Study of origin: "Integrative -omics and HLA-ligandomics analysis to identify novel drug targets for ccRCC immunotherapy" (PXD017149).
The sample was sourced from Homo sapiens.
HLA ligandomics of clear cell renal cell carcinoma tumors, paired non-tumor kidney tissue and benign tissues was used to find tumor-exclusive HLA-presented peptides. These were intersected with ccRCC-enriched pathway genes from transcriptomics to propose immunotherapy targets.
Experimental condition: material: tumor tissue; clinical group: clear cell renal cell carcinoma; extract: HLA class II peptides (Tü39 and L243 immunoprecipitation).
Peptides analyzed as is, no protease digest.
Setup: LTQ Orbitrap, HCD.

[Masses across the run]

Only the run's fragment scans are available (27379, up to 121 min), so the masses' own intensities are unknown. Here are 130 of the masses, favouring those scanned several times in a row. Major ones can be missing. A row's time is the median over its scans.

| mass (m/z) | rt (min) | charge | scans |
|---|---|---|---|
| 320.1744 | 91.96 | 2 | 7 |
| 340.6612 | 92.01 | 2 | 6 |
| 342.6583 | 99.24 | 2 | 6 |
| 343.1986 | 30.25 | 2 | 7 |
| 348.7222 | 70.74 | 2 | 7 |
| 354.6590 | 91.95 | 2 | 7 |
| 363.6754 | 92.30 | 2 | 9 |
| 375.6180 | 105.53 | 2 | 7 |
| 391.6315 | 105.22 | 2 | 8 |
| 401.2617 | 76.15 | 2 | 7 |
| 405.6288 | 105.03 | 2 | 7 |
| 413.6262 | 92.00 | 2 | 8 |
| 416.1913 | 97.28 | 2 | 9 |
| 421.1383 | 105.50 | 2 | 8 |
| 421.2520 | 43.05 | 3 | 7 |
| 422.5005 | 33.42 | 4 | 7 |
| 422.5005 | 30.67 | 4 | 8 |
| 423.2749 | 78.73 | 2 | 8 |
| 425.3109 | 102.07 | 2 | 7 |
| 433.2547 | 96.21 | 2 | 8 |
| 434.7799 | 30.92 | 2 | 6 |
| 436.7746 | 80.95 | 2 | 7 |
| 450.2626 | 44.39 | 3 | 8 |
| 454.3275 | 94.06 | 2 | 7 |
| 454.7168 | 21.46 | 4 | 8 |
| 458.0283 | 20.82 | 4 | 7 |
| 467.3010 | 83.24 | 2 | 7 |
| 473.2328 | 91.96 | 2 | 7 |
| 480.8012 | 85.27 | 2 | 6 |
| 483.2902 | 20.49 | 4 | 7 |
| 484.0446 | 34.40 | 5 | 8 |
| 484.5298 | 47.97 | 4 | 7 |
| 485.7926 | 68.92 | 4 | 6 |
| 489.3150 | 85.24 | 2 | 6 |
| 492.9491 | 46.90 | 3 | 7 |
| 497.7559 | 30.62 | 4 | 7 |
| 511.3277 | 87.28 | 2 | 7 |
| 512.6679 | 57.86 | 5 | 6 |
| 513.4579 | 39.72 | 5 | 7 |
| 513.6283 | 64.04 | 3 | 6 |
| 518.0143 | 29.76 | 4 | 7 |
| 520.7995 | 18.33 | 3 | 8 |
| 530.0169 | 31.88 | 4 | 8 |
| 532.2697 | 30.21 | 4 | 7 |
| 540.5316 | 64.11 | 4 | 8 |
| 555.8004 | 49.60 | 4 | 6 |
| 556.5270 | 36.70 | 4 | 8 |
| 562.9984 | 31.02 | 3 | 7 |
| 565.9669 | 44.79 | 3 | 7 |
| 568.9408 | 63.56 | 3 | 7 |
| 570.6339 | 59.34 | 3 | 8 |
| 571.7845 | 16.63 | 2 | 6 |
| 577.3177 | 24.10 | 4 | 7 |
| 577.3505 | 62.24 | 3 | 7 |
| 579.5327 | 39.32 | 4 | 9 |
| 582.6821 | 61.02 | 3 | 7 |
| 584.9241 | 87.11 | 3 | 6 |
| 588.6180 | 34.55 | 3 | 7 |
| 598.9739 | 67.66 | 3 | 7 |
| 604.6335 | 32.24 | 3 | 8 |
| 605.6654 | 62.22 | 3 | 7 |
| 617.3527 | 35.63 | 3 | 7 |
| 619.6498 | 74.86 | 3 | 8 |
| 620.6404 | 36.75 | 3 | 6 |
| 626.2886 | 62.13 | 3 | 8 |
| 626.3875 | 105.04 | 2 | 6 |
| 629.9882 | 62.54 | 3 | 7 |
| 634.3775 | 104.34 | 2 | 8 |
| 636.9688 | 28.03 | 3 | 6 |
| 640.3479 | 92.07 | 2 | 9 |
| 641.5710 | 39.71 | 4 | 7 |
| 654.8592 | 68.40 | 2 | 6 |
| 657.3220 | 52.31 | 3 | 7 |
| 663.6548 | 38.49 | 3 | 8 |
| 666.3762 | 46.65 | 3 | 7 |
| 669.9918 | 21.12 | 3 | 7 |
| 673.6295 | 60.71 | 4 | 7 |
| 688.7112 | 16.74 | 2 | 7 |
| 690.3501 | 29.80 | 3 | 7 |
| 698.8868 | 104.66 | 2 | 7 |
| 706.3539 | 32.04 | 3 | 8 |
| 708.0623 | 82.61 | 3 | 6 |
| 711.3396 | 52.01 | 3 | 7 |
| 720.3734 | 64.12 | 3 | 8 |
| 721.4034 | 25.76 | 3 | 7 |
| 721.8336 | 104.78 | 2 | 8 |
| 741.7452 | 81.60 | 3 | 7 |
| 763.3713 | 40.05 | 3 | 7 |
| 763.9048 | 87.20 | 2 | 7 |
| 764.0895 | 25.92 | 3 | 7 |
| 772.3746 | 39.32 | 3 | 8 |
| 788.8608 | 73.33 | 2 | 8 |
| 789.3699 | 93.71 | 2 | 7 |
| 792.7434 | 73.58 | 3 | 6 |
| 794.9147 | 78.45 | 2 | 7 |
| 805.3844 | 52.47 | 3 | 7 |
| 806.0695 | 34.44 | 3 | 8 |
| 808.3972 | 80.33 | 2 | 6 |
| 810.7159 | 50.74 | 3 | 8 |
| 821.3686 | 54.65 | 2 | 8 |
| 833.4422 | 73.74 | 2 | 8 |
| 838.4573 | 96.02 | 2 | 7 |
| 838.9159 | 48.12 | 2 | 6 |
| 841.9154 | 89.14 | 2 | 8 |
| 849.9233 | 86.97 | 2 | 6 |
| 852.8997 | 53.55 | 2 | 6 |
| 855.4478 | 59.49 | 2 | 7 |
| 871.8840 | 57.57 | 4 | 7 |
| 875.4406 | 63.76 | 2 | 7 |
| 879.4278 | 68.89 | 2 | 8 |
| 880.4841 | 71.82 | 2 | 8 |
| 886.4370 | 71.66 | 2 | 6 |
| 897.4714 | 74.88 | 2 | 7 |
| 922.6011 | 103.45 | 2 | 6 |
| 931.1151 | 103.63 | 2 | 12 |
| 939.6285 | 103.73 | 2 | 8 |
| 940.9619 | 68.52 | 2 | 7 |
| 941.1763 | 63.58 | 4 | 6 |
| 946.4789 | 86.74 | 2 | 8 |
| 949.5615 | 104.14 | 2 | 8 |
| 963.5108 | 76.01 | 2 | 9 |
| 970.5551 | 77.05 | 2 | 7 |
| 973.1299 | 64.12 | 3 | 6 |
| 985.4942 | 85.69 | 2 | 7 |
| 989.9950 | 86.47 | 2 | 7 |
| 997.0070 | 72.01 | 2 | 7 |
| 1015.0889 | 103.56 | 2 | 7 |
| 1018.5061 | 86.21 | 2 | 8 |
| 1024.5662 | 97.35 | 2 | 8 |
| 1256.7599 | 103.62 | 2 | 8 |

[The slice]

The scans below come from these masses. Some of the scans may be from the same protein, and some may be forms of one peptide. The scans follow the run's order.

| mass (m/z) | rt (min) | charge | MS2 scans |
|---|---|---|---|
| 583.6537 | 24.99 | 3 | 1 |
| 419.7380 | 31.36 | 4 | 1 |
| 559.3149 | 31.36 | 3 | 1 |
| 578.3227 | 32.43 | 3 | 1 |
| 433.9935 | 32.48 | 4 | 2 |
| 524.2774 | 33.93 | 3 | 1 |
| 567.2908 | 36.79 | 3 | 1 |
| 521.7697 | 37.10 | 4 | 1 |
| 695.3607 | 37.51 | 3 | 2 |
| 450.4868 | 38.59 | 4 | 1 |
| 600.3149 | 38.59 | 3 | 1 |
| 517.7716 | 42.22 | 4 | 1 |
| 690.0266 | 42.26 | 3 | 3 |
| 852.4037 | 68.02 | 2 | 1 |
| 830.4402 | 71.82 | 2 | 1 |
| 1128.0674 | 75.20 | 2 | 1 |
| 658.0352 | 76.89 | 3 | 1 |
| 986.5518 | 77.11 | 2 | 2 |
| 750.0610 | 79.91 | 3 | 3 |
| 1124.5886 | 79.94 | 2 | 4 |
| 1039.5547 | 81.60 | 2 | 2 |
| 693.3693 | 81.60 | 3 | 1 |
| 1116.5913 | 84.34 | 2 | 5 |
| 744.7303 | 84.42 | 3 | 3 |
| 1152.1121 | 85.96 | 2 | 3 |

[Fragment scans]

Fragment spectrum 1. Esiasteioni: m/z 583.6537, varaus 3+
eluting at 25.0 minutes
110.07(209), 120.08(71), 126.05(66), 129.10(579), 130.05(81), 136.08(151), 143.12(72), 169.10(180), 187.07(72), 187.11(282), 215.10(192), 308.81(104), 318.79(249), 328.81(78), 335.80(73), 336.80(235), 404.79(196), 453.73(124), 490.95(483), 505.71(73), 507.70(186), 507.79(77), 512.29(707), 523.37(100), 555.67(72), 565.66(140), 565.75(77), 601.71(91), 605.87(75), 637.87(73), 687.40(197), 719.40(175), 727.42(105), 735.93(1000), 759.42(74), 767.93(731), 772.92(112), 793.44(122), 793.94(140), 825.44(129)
Assigned peaks: 637.87 [y11^2]; 719.40 [y12^2 +Y]; 767.93 [y13^2 +P]; 512.29 [y13^3]; 825.44 [y14^2 +D]; 215.10 [b2 +VD]; 187.07 [y2-18]; 605.87 [y11-64^2]; 687.40 [y12-64^2]; 735.93 [y13-64^2]; 759.42 [y13-17^2]; 793.44 [y14-64^2]; 187.11 [a2]; 136.08 [Y immonium]; 793.94 [y14-64^2 13C]
Best match: VDPYM(ox)RVAAKRLKEG (prob. 0.90)

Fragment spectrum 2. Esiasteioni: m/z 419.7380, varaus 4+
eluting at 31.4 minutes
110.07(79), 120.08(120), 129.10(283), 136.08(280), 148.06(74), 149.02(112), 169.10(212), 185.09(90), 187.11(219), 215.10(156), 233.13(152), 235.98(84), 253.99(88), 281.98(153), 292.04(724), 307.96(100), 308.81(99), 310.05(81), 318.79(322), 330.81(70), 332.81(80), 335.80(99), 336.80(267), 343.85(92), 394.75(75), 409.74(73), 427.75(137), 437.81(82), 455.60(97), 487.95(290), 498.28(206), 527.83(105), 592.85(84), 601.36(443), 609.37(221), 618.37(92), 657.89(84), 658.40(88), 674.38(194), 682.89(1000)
Relative to scan 1, this peptide measures about 73.02 Da lighter. Shared peaks include scan 1's b2. Moved by the same mass, divided by the ion's charge: that scan's y11^2 to 601.36 (y10^2 here), y12^2 to 682.89 (y11^2 here), y13^3 to 487.95 (y12^3 here).
Assigned peaks: 148.06 [y1 +E]; 601.36 [y10^2]; 682.89 [y11^2 +Y]; 455.60 [y11^3]; 487.95 [y12^3 +P]; 215.10 [b2 +VD]; 592.85 [y10-17^2]; 674.38 [y11-17^2]; 187.11 [a2]; 136.08 [Y immonium]
Best match: VDPYMRVAAKRLKE (prob. 0.90)

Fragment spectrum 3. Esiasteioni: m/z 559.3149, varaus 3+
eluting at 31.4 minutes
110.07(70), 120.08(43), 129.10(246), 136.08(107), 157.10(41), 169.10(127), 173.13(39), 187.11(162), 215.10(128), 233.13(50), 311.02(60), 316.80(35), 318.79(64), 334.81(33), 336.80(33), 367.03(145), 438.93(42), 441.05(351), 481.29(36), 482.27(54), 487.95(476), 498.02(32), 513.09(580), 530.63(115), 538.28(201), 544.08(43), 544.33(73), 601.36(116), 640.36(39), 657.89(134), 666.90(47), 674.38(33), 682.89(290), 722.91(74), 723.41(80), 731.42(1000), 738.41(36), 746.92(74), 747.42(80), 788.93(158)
Same neutral mass as scan 2, at another charge and at about the same time. Shared peaks include that scan's b2, y10^2, y11^2 and y12^3.
Assigned peaks: 601.36 [y10^2]; 682.89 [y11^2 +Y]; 731.42 [y12^2 +P]; 487.95 [y12^3]; 788.93 [y13^2 +D]; 215.10 [b2 +VD]; 674.38 [y11-17^2]; 722.91 [y12-17^2]; 187.11 [a2]; 136.08 [Y immonium]; 723.41 [y12-17^2 13C]
Best match: VDPYMRVAAKRLKE (prob. 0.90)

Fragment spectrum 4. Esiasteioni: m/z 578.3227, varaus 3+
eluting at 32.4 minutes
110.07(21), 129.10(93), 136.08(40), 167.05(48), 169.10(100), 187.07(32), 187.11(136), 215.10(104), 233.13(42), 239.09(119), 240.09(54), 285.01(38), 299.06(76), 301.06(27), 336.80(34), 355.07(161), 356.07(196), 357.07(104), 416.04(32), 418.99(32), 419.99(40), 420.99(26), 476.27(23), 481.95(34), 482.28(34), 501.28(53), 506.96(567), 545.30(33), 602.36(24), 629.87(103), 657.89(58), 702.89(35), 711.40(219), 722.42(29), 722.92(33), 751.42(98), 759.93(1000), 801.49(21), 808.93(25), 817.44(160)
Relative to scan 1, this peptide measures about 15.99 Da lighter. Shared peaks include that scan's b2. Moved by the same mass, divided by the ion's charge: scan 1's y11^2 to 629.87, y12^2 to 711.40, y13^2 to 759.93, y13^3 to 506.96, y14^2 to 817.44.
Assigned peaks: 602.36 [y5]; 801.49 [y7 +AK]; 629.87 [y11^2]; 711.40 [y12^2 +Y]; 759.93 [y13^2 +P]; 506.96 [y13^3]; 817.44 [y14^2 +D]; 545.30 [y14^3]; 215.10 [b2 +VD]; 187.07 [y2-18]; 702.89 [y12-17^2]; 751.42 [y13-17^2]; 808.93 [y14-17^2]; 187.11 [a2]; 136.08 [Y immonium]
Best match: VDPYMRVAAKRLKEG (prob. 0.90)

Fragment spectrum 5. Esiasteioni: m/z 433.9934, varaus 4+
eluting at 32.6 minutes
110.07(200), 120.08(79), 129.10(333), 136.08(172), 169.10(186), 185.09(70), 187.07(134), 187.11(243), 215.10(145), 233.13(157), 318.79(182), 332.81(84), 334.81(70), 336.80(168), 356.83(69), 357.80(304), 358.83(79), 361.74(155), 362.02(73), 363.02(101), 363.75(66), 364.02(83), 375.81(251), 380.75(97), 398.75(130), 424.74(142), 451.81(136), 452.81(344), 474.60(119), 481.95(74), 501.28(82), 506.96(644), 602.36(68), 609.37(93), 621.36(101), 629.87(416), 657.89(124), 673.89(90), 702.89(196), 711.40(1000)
The same neutral mass as scan 4, at another charge and at about the same time. Recurring here: scan 4's b2, y5, y11^2, y12^2 and y13^3.
Assigned peaks: 602.36 [y5]; 629.87 [y11^2]; 711.40 [y12^2 +Y]; 474.60 [y12^3]; 506.96 [y13^3 +P]; 215.10 [b2 +VD]; 187.07 [y2-18]; 621.36 [y11-17^2]; 702.89 [y12-17^2]; 187.11 [a2]; 136.08 [Y immonium]
Best match: VDPYMRVAAKRLKEG (prob. 0.90)

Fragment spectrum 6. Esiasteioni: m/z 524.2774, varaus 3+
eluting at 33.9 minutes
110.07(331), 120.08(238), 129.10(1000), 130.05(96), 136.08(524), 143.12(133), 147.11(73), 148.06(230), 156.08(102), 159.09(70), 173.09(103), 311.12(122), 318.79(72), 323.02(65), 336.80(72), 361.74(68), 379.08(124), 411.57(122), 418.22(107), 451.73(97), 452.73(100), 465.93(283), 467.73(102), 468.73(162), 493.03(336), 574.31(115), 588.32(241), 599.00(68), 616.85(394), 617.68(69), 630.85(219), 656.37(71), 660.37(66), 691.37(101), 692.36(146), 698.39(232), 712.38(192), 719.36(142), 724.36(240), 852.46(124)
Assigned peaks: 148.06 [y1 +E]; 311.12 [y2 +Y]; 724.36 [y6]; 852.46 [y7 +K]; 418.22 [b3 +NRF]; 588.32 [b5 +IG]; 719.36 [b6 +M]; 574.31 [b10^2]; 630.85 [b11^2 +I]; 712.38 [b12^2 +Y]; 130.05 [y1-18]; 691.37 [a6]; 120.08 [F immonium]; 136.08 [Y immonium]
Best match: NRFIGMKSRGIYE (prob. 0.99)

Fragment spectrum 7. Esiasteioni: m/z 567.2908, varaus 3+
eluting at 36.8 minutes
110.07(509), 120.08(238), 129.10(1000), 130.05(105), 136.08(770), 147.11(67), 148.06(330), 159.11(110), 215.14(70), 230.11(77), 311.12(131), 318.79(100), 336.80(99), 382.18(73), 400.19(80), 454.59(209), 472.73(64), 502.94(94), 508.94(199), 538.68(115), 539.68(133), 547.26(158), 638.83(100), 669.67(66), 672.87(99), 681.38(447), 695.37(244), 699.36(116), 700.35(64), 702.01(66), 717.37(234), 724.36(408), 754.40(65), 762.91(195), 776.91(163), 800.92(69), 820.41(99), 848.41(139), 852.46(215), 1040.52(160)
Compared with scan 6, the neutral mass is about 129.04 Da heavier. Recurring here: scan 6's y1, y2, y6 and y7. Moved by the same mass, divided by the ion's charge: that scan's b3 to 547.26 (b4 here), b5 to 717.37 (b6 here), b6 to 848.41 (b7 here), b10^2 to 638.83 (b11^2 here), b11^2 to 695.37 (b12^2 here).
Assigned peaks: 148.06 [y1 +E]; 311.12 [y2 +Y]; 724.36 [y6]; 852.46 [y7 +K]; 1040.52 [y9 +GM]; 400.19 [b3 +ENR]; 547.26 [b4 +F]; 717.37 [b6 +IG]; 848.41 [b7 +M]; 638.83 [b11^2]; 695.37 [b12^2 +I]; 776.91 [b13^2 +Y]; 130.05 [y1-18]; 382.18 [b3-18]; 699.36 [b6-18]; 820.41 [a7]; 120.08 [F immonium]; 136.08 [Y immonium]
Best match: ENRFIGMKSRGIYE (prob. 0.99)

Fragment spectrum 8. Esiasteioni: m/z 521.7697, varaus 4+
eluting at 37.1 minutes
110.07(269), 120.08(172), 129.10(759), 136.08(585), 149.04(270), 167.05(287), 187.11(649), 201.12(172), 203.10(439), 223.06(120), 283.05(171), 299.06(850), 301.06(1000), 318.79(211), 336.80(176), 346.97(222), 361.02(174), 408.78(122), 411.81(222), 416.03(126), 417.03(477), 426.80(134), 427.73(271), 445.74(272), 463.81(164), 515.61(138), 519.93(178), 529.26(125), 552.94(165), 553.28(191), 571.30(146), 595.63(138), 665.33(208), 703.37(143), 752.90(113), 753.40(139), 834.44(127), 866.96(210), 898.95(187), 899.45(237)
Assigned peaks: 187.11 [y2 +PA]; 752.90 [b13^2]; 834.44 [b14^2 +Y]; 898.95 [b15^2 +E]; 201.12 [a2]; 120.08 [F immonium]; 136.08 [Y immonium]; 753.40 [b13^2 13C]; 899.45 [b15^2 13C]
Best match: VENRFIGM(ox)KSRGIYETPA (prob. 0.60)

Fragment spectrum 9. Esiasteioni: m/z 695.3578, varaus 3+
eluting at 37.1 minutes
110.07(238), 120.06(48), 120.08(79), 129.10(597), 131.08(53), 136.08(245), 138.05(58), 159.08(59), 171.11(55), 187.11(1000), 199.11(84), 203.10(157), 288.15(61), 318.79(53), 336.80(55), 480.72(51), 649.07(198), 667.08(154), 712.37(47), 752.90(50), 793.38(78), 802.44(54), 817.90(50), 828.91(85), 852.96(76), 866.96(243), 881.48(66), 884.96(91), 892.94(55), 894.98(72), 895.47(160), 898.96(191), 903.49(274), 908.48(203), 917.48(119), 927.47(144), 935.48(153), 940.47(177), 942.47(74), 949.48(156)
Assigned peaks: 187.11 [y2 +PA]; 288.15 [y3 +T]; 752.90 [b13^2]; 898.96 [b15^2 +YE]; 949.48 [b16^2 +T]; 940.47 [b16-18^2]; 120.08 [F immonium]; 136.08 [Y immonium]
Best match: VENRFIGM(ox)KSRGIYETPA (prob. 0.60)

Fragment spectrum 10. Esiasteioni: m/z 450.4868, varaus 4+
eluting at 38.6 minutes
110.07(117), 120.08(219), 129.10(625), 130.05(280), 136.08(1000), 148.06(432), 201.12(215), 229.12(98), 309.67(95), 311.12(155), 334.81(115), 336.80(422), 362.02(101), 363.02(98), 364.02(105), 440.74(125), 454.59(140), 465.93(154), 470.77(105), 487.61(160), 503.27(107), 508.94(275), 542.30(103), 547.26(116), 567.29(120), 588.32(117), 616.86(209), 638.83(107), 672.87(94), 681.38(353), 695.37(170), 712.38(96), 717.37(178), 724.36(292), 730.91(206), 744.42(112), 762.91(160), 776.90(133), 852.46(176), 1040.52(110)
Relative to scan 7, this peptide measures about 99.07 Da heavier. The peaks in common include that scan's y1, y2, y6, y7 and y9.
Assigned peaks: 148.06 [y1 +E]; 311.12 [y2 +Y]; 724.36 [y6]; 852.46 [y7 +K]; 1040.52 [y9 +GM]; 567.29 [y14^3]; 229.12 [b2 +VE]; 130.05 [y1-18]; 776.90 [y13-18^2]; 201.12 [a2]; 547.26 [ENRF internal]; 120.08 [F immonium]; 136.08 [Y immonium]
Best match: VENRFIGMKSRGIYE (prob. 0.99)

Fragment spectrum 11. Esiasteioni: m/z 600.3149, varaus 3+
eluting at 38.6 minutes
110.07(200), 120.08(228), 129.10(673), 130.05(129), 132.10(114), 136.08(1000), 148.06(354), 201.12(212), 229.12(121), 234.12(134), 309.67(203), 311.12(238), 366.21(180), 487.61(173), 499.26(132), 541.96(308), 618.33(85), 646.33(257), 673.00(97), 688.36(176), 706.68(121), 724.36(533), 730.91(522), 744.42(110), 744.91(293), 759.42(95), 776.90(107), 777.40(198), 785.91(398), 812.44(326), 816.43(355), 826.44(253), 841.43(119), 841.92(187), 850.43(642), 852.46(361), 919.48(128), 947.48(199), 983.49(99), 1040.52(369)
Same neutral mass as scan 10, at another charge and at about the same time. Shared peaks include scan 10's b2, y1, y2, y6, y7 and y9.
Assigned peaks: 148.06 [y1 +E]; 311.12 [y2 +Y]; 724.36 [y6]; 852.46 [y7 +K]; 983.49 [y8 +M]; 1040.52 [y9 +G]; 785.91 [y13^2]; 850.43 [y14^2 +E]; 229.12 [b2 +VE]; 499.26 [b4 +NR]; 646.33 [b5 +F]; 759.42 [b6 +I]; 816.43 [b7 +G]; 947.48 [b8 +M]; 688.36 [b12^2]; 744.91 [b13^2 +I]; 826.44 [b14^2 +Y]; 130.05 [y1-18]; 776.90 [y13-18^2]; 777.40 [y13-17^2]; 841.43 [y14-18^2]; 841.92 [y14-17^2]; 201.12 [a2]; 618.33 [a5]; 919.48 [a8]; 120.08 [F immonium]; 136.08 [Y immonium]
Best match: VENRFIGMKSRGIYE (prob. 0.99)

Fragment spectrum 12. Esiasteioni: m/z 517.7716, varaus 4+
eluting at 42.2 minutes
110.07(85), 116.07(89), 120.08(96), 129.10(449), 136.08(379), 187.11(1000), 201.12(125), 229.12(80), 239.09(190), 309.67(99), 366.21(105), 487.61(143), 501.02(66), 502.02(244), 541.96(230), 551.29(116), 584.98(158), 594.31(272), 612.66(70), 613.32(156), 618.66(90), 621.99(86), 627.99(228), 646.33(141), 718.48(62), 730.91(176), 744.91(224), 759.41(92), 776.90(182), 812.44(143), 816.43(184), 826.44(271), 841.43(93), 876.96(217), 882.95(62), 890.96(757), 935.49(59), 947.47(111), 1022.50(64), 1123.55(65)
Relative to scan 11, this peptide measures about 269.13 Da heavier. Shared peaks include scan 11's b2, b5, b6, b7, b8, b13^2 and b14^2.
Assigned peaks: 187.11 [y2 +PA]; 229.12 [b2 +VE]; 646.33 [b5 +NRF]; 759.41 [b6 +I]; 816.43 [b7 +G]; 947.47 [b8 +M]; 744.91 [b13^2]; 826.44 [b14^2 +Y]; 551.29 [b14^3]; 890.96 [b15^2 +E]; 594.31 [b15^3]; 627.99 [b16^3 +T]; 201.12 [a2]; 120.08 [F immonium]; 136.08 [Y immonium]
Best match: VENRFIGMKSRGIYETPA (prob. 0.99)

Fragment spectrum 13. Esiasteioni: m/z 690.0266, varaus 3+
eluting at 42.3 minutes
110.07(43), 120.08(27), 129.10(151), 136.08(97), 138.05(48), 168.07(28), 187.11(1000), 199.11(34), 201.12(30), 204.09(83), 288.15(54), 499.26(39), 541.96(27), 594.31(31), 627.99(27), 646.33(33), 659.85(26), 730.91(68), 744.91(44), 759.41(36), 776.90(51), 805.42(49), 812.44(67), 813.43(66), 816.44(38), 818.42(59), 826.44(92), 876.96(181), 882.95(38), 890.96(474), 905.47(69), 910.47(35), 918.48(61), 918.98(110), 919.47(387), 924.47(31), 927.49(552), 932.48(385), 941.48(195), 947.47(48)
Same neutral mass as scan 12, at another charge and at about the same time. Recurring here: that scan's b5, b6, b7, b8, b13^2, b14^2, b15^2 and y2.
Assigned peaks: 187.11 [y2 +PA]; 288.15 [y3 +T]; 499.26 [b4]; 646.33 [b5 +F]; 759.41 [b6 +I]; 816.44 [b7 +G]; 947.47 [b8 +M]; 659.85 [b11^2 +KSR]; 744.91 [b13^2 +GI]; 826.44 [b14^2 +Y]; 890.96 [b15^2 +E]; 941.48 [b16^2 +T]; 932.48 [b16-18^2]; 201.12 [a2]; 919.47 [a8]; 199.11 [TP internal]; 120.08 [F immonium]; 136.08 [Y immonium]
Best match: VENRFIGMKSRGIYETPA (prob. 0.99)

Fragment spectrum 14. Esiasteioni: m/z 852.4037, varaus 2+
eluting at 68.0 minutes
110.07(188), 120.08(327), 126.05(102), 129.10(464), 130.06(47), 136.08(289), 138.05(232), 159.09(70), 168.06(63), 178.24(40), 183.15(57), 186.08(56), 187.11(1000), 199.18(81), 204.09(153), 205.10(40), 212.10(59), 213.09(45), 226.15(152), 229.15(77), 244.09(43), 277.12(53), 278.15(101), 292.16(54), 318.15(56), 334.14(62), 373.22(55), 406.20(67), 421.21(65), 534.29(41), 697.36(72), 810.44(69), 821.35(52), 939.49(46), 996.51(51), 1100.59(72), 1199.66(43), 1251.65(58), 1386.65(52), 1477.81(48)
Assigned peaks: 187.11 [y2 +PA]; 318.15 [y3 +M]; 292.16 [b2 +YK]; 421.21 [b3 +E]; 697.36 [b5 +YI]; 810.44 [b6 +I]; 939.49 [b7 +E]; 996.51 [b8 +G]; 1386.65 [b11 +FEN]; 205.10 [GF internal]; 244.09 [EN internal]; 277.12 [FE internal]; 334.14 [EGF internal]; 406.20 [EYI internal]; 534.29 [KEYI internal]; 120.08 [F immonium]; 136.08 [Y immonium]
Best match: YKEYIIEGFENMPA (prob. 0.98)

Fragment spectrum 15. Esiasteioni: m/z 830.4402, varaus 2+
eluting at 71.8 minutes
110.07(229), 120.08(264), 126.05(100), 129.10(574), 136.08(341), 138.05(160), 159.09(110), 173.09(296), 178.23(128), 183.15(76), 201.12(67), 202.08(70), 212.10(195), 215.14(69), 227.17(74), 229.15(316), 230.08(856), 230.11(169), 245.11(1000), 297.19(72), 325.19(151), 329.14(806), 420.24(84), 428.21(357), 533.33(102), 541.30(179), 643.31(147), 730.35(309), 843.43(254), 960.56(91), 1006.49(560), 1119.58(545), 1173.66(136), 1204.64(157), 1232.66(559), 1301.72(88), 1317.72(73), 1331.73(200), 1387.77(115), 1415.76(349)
Assigned peaks: 245.11 [y2 +PE]; 643.31 [y6]; 730.35 [y7 +S]; 843.43 [y8 +L]; 1006.49 [y9 +Y]; 1119.58 [y10 +I]; 1232.66 [y11 +I]; 1331.73 [y12 +V]; 230.08 [b2 +DN]; 329.14 [b3 +V]; 428.21 [b4 +V]; 541.30 [b5 +I]; 1173.66 [b10]; 1301.72 [b12 +AG]; 1415.76 [b13 +N]; 202.08 [a2]; 1387.77 [a13]; 201.12 [LS internal]; 212.10 [NP internal]; 227.17 [II internal]; 136.08 [Y immonium]
Best match: DNVVIIYLSRAGNPE (prob. 0.99)

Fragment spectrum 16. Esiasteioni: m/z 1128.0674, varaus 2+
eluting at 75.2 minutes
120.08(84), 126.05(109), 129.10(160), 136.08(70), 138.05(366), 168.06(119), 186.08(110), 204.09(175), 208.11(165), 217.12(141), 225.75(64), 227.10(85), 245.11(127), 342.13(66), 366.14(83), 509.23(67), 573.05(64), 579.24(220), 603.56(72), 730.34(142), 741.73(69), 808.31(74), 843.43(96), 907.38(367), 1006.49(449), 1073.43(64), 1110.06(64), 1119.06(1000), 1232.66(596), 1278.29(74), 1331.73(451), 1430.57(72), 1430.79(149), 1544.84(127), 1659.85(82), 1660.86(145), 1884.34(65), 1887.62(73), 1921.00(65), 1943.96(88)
Relative to scan 15, this peptide measures about 595.25 Da heavier. Recurring here: scan 15's y2, y7, y8, y9, y11 and y12.
Assigned peaks: 245.11 [y2 +PE]; 730.34 [y7]; 843.43 [y8 +L]; 1006.49 [y9 +Y]; 1232.66 [y11 +II]; 1331.73 [y12 +V]; 1430.79 [y13 +V]; 1544.84 [y14 +N]; 1659.85 [y15 +D]; 227.10 [y2-18]; 342.13 [y3-17]; 208.11 [b2-18]; 579.24 [b6-17]; 808.31 [b8-17]; 907.38 [b9-17]; 1119.06 [p-18^2]; 136.08 [Y immonium]; 1660.86 [y15 13C]
Best match: QPSGPEDNVVIIYLSRAGNPE (prob. 0.90)

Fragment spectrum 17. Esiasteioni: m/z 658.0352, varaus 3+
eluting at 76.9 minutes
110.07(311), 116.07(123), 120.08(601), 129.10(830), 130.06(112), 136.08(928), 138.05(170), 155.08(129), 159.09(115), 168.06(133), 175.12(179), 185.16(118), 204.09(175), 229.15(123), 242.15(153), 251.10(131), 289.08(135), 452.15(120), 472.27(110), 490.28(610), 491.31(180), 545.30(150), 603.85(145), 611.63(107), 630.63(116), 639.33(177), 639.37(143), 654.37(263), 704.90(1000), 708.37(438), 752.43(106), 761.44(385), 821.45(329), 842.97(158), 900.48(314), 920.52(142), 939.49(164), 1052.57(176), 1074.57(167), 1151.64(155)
Assigned peaks: 175.12 [y1 +R]; 545.30 [y4 +QEL]; 708.37 [y5 +Y]; 821.45 [y6 +I]; 920.52 [y7 +V]; 155.08 [b2 +GP]; 939.49 [b10]; 1052.57 [b11 +I]; 1151.64 [b12 +V]; 136.08 [Y immonium]
Best match: GPLPPGPPPEIVIYQELR (prob. 0.90)

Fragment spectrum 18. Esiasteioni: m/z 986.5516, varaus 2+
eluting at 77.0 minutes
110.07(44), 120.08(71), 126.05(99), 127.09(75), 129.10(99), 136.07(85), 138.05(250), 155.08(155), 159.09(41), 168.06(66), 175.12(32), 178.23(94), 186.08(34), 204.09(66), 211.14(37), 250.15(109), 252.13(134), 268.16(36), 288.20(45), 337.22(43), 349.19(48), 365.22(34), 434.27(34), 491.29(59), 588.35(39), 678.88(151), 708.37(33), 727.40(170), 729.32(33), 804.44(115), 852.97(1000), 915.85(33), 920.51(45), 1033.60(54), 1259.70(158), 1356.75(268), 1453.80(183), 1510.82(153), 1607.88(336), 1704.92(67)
Same neutral mass as scan 17, in a different charge state and at about the same time. Shared peaks include scan 17's b2, y1, y5 and y7.
Assigned peaks: 175.12 [y1 +R]; 288.20 [y2 +L]; 708.37 [y5 +YQE]; 920.51 [y7 +VI]; 1033.60 [y8 +I]; 1259.70 [y10 +PE]; 1356.75 [y11 +P]; 678.88 [y11^2]; 1453.80 [y12 +P]; 727.40 [y12^2]; 1510.82 [y13 +G]; 1607.88 [y14 +P]; 804.44 [y14^2]; 1704.92 [y15 +P]; 852.97 [y15^2]; 155.08 [b2 +GP]; 268.16 [b3 +L]; 365.22 [b4 +P]; 250.15 [b3-18]; 127.09 [a2]; 337.22 [a4]; 211.14 [PL internal]; 252.13 [PPG internal]; 349.19 [PPGP internal]; 136.07 [Y immonium]
Best match: GPLPPGPPPEIVIYQELR (prob. 0.99)

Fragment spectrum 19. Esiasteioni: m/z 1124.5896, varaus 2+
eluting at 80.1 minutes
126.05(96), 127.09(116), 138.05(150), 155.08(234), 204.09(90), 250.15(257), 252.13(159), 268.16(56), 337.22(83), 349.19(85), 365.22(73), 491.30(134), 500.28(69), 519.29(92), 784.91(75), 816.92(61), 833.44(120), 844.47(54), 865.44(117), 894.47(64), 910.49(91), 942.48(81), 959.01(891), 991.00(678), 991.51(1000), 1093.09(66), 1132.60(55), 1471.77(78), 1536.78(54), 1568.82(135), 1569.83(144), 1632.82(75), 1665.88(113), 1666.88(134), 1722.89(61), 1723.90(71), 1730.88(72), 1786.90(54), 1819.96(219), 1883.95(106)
Against scan 18, the neutral mass is about 276.08 Da heavier. The peaks in common include that scan's b2, b3 and b4. Moved by the same mass, divided by the ion's charge: scan 18's y11 to 1632.82 (y13 here), y11^2 to 816.92 (y13^2 here), y12^2 to 865.44 (y14^2 here), y13 to 1786.90 (y15 here), y14 to 1883.95 (y16 here).
Assigned peaks: 1632.82 [y13]; 816.92 [y13^2]; 865.44 [y14^2 +P]; 1786.90 [y15 +G]; 1883.95 [y16 +P]; 942.48 [y16^2]; 991.00 [y17^2 +P]; 155.08 [b2 +GP]; 268.16 [b3 +L]; 365.22 [b4 +P]; 519.29 [b6 +PG]; 500.28 [y4-64]; 1132.60 [y9-64]; 1471.77 [y12-64]; 1568.82 [y13-64]; 784.91 [y13-64^2]; 1665.88 [y14-64]; 833.44 [y14-64^2]; 1722.89 [y15-64]; 1819.96 [y16-64]; 959.01 [y17-64^2]; 250.15 [b3-18]; 1666.88 [b16-18]; 127.09 [a2]; 337.22 [a4]; 491.30 [a6]; 252.13 [PPG internal]; 349.19 [PPGP internal]; 991.51 [y17^2 13C]; 1569.83 [y13-64 13C]; 1723.90 [y15-64 13C]
Best match: GPLPPGPPPEIVIYQELRM(ox)E (prob. 0.90)

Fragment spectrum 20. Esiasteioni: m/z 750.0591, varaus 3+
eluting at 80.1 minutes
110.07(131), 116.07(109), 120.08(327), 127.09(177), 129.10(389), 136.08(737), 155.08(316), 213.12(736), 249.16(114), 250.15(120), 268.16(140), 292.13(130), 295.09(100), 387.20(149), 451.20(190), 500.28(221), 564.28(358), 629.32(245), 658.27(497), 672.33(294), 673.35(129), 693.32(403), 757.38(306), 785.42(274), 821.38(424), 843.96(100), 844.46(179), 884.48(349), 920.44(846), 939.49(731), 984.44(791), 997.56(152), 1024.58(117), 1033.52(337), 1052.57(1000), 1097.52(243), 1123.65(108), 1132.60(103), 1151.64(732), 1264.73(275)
Relative to scan 18, the neutral mass is about 276.07 Da heavier. Recurring here: that scan's b2 and b3. Moved by the same mass: scan 18's y1 to 451.20 (y3 here), y2 to 564.28 (y4 here), y5 to 984.44 (y7 here).
Assigned peaks: 295.09 [y2 +M(ox)E]; 451.20 [y3 +R]; 564.28 [y4 +L]; 693.32 [y5 +E]; 821.38 [y6 +Q]; 984.44 [y7 +Y]; 1097.52 [y8 +I]; 155.08 [b2 +GP]; 268.16 [b3 +L]; 939.49 [b10]; 1052.57 [b11 +I]; 1151.64 [b12 +V]; 1264.73 [b13 +I]; 387.20 [y3-64]; 500.28 [y4-64]; 629.32 [y5-64]; 920.44 [y7-64]; 1033.52 [y8-64]; 1132.60 [y9-64]; 250.15 [b3-18]; 127.09 [a2]; 1024.58 [a11]; 1123.65 [a12]; 292.13 [YQ internal]; 136.08 [Y immonium]
Best match: GPLPPGPPPEIVIYQELRM(ox)E (prob. 0.99)

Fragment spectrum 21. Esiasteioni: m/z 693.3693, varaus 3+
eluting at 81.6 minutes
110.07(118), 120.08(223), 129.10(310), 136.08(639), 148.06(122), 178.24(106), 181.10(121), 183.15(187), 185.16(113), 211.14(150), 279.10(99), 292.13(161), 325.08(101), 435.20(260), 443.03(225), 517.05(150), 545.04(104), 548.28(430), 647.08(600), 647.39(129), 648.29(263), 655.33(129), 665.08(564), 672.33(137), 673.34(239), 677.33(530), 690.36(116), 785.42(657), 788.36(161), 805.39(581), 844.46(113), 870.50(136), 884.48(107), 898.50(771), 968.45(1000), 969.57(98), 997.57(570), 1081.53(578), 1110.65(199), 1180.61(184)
Assigned peaks: 148.06 [y1 +E]; 279.10 [y2 +M]; 435.20 [y3 +R]; 548.28 [y4 +L]; 677.33 [y5 +E]; 805.39 [y6 +Q]; 968.45 [y7 +Y]; 1081.53 [y8 +I]; 1180.61 [y9 +V]; 211.14 [b2 +LP]; 785.42 [b8]; 898.50 [b9 +I]; 997.57 [b10 +V]; 1110.65 [b11 +I]; 788.36 [y6-17]; 183.15 [a2]; 870.50 [a9]; 969.57 [a10]; 292.13 [YQ internal]; 136.08 [Y immonium]
Best match: LPPGPPPEIVIYQELRME (prob. 0.99)

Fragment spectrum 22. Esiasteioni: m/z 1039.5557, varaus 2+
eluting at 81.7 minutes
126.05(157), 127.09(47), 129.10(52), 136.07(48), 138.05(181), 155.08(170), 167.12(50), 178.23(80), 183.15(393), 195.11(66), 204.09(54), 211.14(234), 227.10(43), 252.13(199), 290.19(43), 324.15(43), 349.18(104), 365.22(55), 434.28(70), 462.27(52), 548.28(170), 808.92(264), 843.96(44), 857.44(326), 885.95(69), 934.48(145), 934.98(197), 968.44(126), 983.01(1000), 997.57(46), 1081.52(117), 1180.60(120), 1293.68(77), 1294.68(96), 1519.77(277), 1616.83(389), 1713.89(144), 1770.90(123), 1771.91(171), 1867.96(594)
Same neutral mass as scan 21, at another charge and at about the same time. Shared peaks include scan 21's b2, b10, y4, y7, y8 and y9.
Assigned peaks: 548.28 [y4]; 968.44 [y7 +YQE]; 1081.52 [y8 +I]; 1180.60 [y9 +V]; 1293.68 [y10 +I]; 1519.77 [y12 +PE]; 1616.83 [y13 +P]; 808.92 [y13^2]; 1713.89 [y14 +P]; 857.44 [y14^2]; 1770.90 [y15 +G]; 885.95 [y15^2]; 1867.96 [y16 +P]; 934.48 [y16^2]; 983.01 [y17^2 +P]; 211.14 [b2 +LP]; 365.22 [b4 +PG]; 462.27 [b5 +P]; 997.57 [b10]; 290.19 [b3-18]; 183.15 [a2]; 434.28 [a5]; 127.09 [PG-28 internal]; 155.08 [PG internal]; 167.12 [PP-28 internal]; 195.11 [PP internal]; 227.10 [PE internal]; 252.13 [PPG internal]; 324.15 [PPE internal]; 349.18 [PPGP internal]; 136.07 [Y immonium]; 934.98 [y16^2 13C]; 1294.68 [y10 13C]; 1771.91 [y15 13C]
Best match: LPPGPPPEIVIYQELRME (prob. 0.99)

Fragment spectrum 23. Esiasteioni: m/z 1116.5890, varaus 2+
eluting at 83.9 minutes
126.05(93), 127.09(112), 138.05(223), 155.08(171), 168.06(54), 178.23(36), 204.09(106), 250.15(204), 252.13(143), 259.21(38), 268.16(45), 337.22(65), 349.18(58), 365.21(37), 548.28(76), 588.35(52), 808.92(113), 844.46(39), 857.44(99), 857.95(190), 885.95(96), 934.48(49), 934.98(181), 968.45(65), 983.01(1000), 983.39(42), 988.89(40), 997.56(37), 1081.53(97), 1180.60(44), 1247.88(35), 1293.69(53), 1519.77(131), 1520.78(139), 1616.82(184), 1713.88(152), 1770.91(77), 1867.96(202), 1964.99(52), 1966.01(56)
Against scan 20, this peptide measures about 15.99 Da lighter. Shared peaks include that scan's b2 and b3. Moved by the same mass: that scan's y4 to 548.28, y7 to 968.45, y8 to 1081.53.
Assigned peaks: 548.28 [y4]; 968.45 [y7 +YQE]; 1081.53 [y8 +I]; 1180.60 [y9 +V]; 1293.69 [y10 +I]; 1519.77 [y12 +PE]; 1616.82 [y13 +P]; 808.92 [y13^2]; 1713.88 [y14 +P]; 857.44 [y14^2]; 1770.91 [y15 +G]; 885.95 [y15^2]; 1867.96 [y16 +P]; 934.48 [y16^2]; 983.01 [y17^2 +P]; 155.08 [b2 +GP]; 268.16 [b3 +L]; 365.21 [b4 +P]; 250.15 [b3-18]; 127.09 [a2]; 337.22 [a4]; 252.13 [PPG internal]; 349.18 [PPGP internal]; 857.95 [y14^2 13C]; 1520.78 [y12 13C]
Best match: GPLPPGPPPEIVIYQELRME (prob. 0.99)

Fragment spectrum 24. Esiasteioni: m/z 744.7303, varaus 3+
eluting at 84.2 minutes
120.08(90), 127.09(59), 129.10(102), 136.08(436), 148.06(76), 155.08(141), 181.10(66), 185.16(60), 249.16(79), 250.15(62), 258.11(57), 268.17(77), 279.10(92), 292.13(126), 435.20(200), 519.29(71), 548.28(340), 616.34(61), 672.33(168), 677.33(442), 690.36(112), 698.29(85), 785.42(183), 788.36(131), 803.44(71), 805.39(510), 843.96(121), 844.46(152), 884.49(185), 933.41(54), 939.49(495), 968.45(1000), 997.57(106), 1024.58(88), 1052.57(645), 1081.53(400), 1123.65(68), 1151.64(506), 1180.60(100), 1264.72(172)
Same neutral mass as scan 23, at another charge and at about the same time. Shared peaks include that scan's b2, b3, y4, y7, y8 and y9.
Assigned peaks: 148.06 [y1 +E]; 279.10 [y2 +M]; 435.20 [y3 +R]; 548.28 [y4 +L]; 677.33 [y5 +E]; 805.39 [y6 +Q]; 968.45 [y7 +Y]; 1081.53 [y8 +I]; 1180.60 [y9 +V]; 155.08 [b2 +GP]; 268.17 [b3 +L]; 519.29 [b6 +PPG]; 616.34 [b7 +P]; 939.49 [b10 +PPE]; 1052.57 [b11 +I]; 1151.64 [b12 +V]; 1264.72 [b13 +I]; 788.36 [y6-17]; 250.15 [b3-18]; 127.09 [a2]; 1024.58 [a11]; 1123.65 [a12]; 258.11 [QE internal]; 292.13 [YQ internal]; 136.08 [Y immonium]
Best match: GPLPPGPPPEIVIYQELRME (prob. 0.99)

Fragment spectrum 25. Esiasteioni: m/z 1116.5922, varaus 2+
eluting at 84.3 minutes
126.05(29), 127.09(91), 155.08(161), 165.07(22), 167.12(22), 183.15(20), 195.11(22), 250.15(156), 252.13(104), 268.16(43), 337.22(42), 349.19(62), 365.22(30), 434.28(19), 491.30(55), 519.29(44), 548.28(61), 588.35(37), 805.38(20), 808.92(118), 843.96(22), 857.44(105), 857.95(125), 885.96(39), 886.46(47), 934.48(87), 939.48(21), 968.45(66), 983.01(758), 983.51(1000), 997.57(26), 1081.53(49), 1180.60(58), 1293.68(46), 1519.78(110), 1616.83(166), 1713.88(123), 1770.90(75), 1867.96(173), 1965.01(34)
Same neutral mass as scan 24, at another charge and at about the same time. The peaks in common include scan 24's b2, b3, b6, y4, y6, y7, y8 and y9.
Assigned peaks: 548.28 [y4]; 805.38 [y6 +QE]; 968.45 [y7 +Y]; 1081.53 [y8 +I]; 1180.60 [y9 +V]; 1293.68 [y10 +I]; 1519.78 [y12 +PE]; 1616.83 [y13 +P]; 808.92 [y13^2]; 1713.88 [y14 +P]; 857.44 [y14^2]; 1770.90 [y15 +G]; 885.96 [y15^2]; 1867.96 [y16 +P]; 934.48 [y16^2]; 1965.01 [y17 +P]; 983.01 [y17^2]; 155.08 [b2 +GP]; 268.16 [b3 +L]; 365.22 [b4 +P]; 519.29 [b6 +PG]; 250.15 [b3-18]; 127.09 [a2]; 337.22 [a4]; 491.30 [a6]; 167.12 [PP-28 internal]; 195.11 [PP internal]; 252.13 [PPG internal]; 349.19 [PPGP internal]; 857.95 [y14^2 13C]; 886.46 [y15^2 13C]; 983.51 [y17^2 13C]
Best match: GPLPPGPPPEIVIYQELRME (prob. 0.99)

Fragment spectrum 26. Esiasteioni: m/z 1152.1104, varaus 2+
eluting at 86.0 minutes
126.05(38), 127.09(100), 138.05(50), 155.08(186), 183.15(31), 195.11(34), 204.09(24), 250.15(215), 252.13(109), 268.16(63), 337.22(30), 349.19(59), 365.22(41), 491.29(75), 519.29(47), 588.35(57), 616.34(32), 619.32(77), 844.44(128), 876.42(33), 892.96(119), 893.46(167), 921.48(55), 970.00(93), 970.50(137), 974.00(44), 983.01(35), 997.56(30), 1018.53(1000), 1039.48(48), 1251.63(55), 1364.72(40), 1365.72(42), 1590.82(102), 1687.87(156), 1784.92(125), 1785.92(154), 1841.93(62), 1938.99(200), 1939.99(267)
Against scan 25, the neutral mass is about 71.04 Da heavier. Shared peaks include that scan's b2, b3, b4 and b6. Moved by the same mass: scan 25's y4 to 619.32 (y5 here), y6 to 876.42 (y7 here), y7 to 1039.48 (y8 here), y9 to 1251.63 (y10 here), y10 to 1364.72 (y11 here).
Assigned peaks: 619.32 [y5]; 876.42 [y7 +QE]; 1039.48 [y8 +Y]; 1251.63 [y10 +VI]; 1364.72 [y11 +I]; 1590.82 [y13 +PE]; 1687.87 [y14 +P]; 844.44 [y14^2]; 1784.92 [y15 +P]; 892.96 [y15^2]; 1841.93 [y16 +G]; 921.48 [y16^2]; 1938.99 [y17 +P]; 970.00 [y17^2]; 1018.53 [y18^2 +P]; 155.08 [b2 +GP]; 268.16 [b3 +L]; 365.22 [b4 +P]; 519.29 [b6 +PG]; 616.34 [b7 +P]; 250.15 [b3-18]; 127.09 [a2]; 337.22 [a4]; 491.29 [a6]; 588.35 [a7]; 195.11 [PP internal]; 252.13 [PPG internal]; 349.19 [PPGP internal]; 893.46 [y15^2 13C]; 970.50 [y17^2 13C]; 1365.72 [y11 13C]; 1785.92 [y15 13C]; 1939.99 [y17 13C]
Best match: GPLPPGPPPEIVIYQELRMEA (prob. 0.99)

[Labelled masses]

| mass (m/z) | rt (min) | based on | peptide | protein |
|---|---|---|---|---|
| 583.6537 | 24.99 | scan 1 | VDPYM(ox)RVAAKRLKEG | PTGR1 |
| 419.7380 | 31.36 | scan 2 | VDPYMRVAAKRLKE | PTGR1 |
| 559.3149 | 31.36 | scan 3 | VDPYMRVAAKRLKE | PTGR1 |
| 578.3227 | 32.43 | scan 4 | VDPYMRVAAKRLKEG | PTGR1 |
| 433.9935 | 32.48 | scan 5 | VDPYMRVAAKRLKEG | PTGR1 |
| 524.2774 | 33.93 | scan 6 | NRFIGMKSRGIYE | ASS1 |
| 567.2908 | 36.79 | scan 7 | ENRFIGMKSRGIYE | ASS1 |
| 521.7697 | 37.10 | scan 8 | VENRFIGM(ox)KSRGIYETPA (uncertain) | ASS1, if the peptide is right |
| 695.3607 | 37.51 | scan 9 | VENRFIGM(ox)KSRGIYETPA (uncertain) | ASS1, if the peptide is right |
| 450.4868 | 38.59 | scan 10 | VENRFIGMKSRGIYE | ASS1 |
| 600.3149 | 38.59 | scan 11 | VENRFIGMKSRGIYE | ASS1 |
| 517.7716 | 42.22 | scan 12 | VENRFIGMKSRGIYETPA | ASS1 |
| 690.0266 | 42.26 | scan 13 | VENRFIGMKSRGIYETPA | ASS1 |
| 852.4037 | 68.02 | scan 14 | YKEYIIEGFENMPA | PTGR1 |
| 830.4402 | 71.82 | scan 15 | DNVVIIYLSRAGNPE | ISLR |
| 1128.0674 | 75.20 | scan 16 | QPSGPEDNVVIIYLSRAGNPE | ISLR |
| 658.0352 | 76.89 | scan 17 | GPLPPGPPPEIVIYQELR | PTGR1 |
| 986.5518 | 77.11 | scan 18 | GPLPPGPPPEIVIYQELR | PTGR1 |
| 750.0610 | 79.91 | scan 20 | GPLPPGPPPEIVIYQELRM(ox)E | PTGR1 |
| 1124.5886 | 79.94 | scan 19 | GPLPPGPPPEIVIYQELRM(ox)E | PTGR1 |
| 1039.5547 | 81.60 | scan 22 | LPPGPPPEIVIYQELRME | PTGR1 |
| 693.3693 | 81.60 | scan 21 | LPPGPPPEIVIYQELRME | PTGR1 |
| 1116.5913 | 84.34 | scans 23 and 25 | GPLPPGPPPEIVIYQELRME | PTGR1 |
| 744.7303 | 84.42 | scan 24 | GPLPPGPPPEIVIYQELRME | PTGR1 |
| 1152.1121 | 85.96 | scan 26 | GPLPPGPPPEIVIYQELRMEA | PTGR1 |

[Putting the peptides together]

- Scans 1, 2, 3, 4, 5, 14, 17, 18, 19, 20, 21, 22, 23, 24, 25 and 26: 7 peptides of Prostaglandin reductase 1 (PTGR1, Q14914). These scans cover residues 46-60, 249-269 and 298-311 of its 329 residues.
- Scans 6, 7, 10, 11, 12 and 13: 4 peptides of Argininosuccinate synthase (ASS1, P00966). These scans cover residues 269-286 of its 412 residues. Scans 8 and 9 may belong here too.
- Scans 15 and 16: 2 peptides of Immunoglobulin superfamily containing leucine-rich repeat protein (ISLR, O14498). These scans cover residues 377-397 of its 428 residues.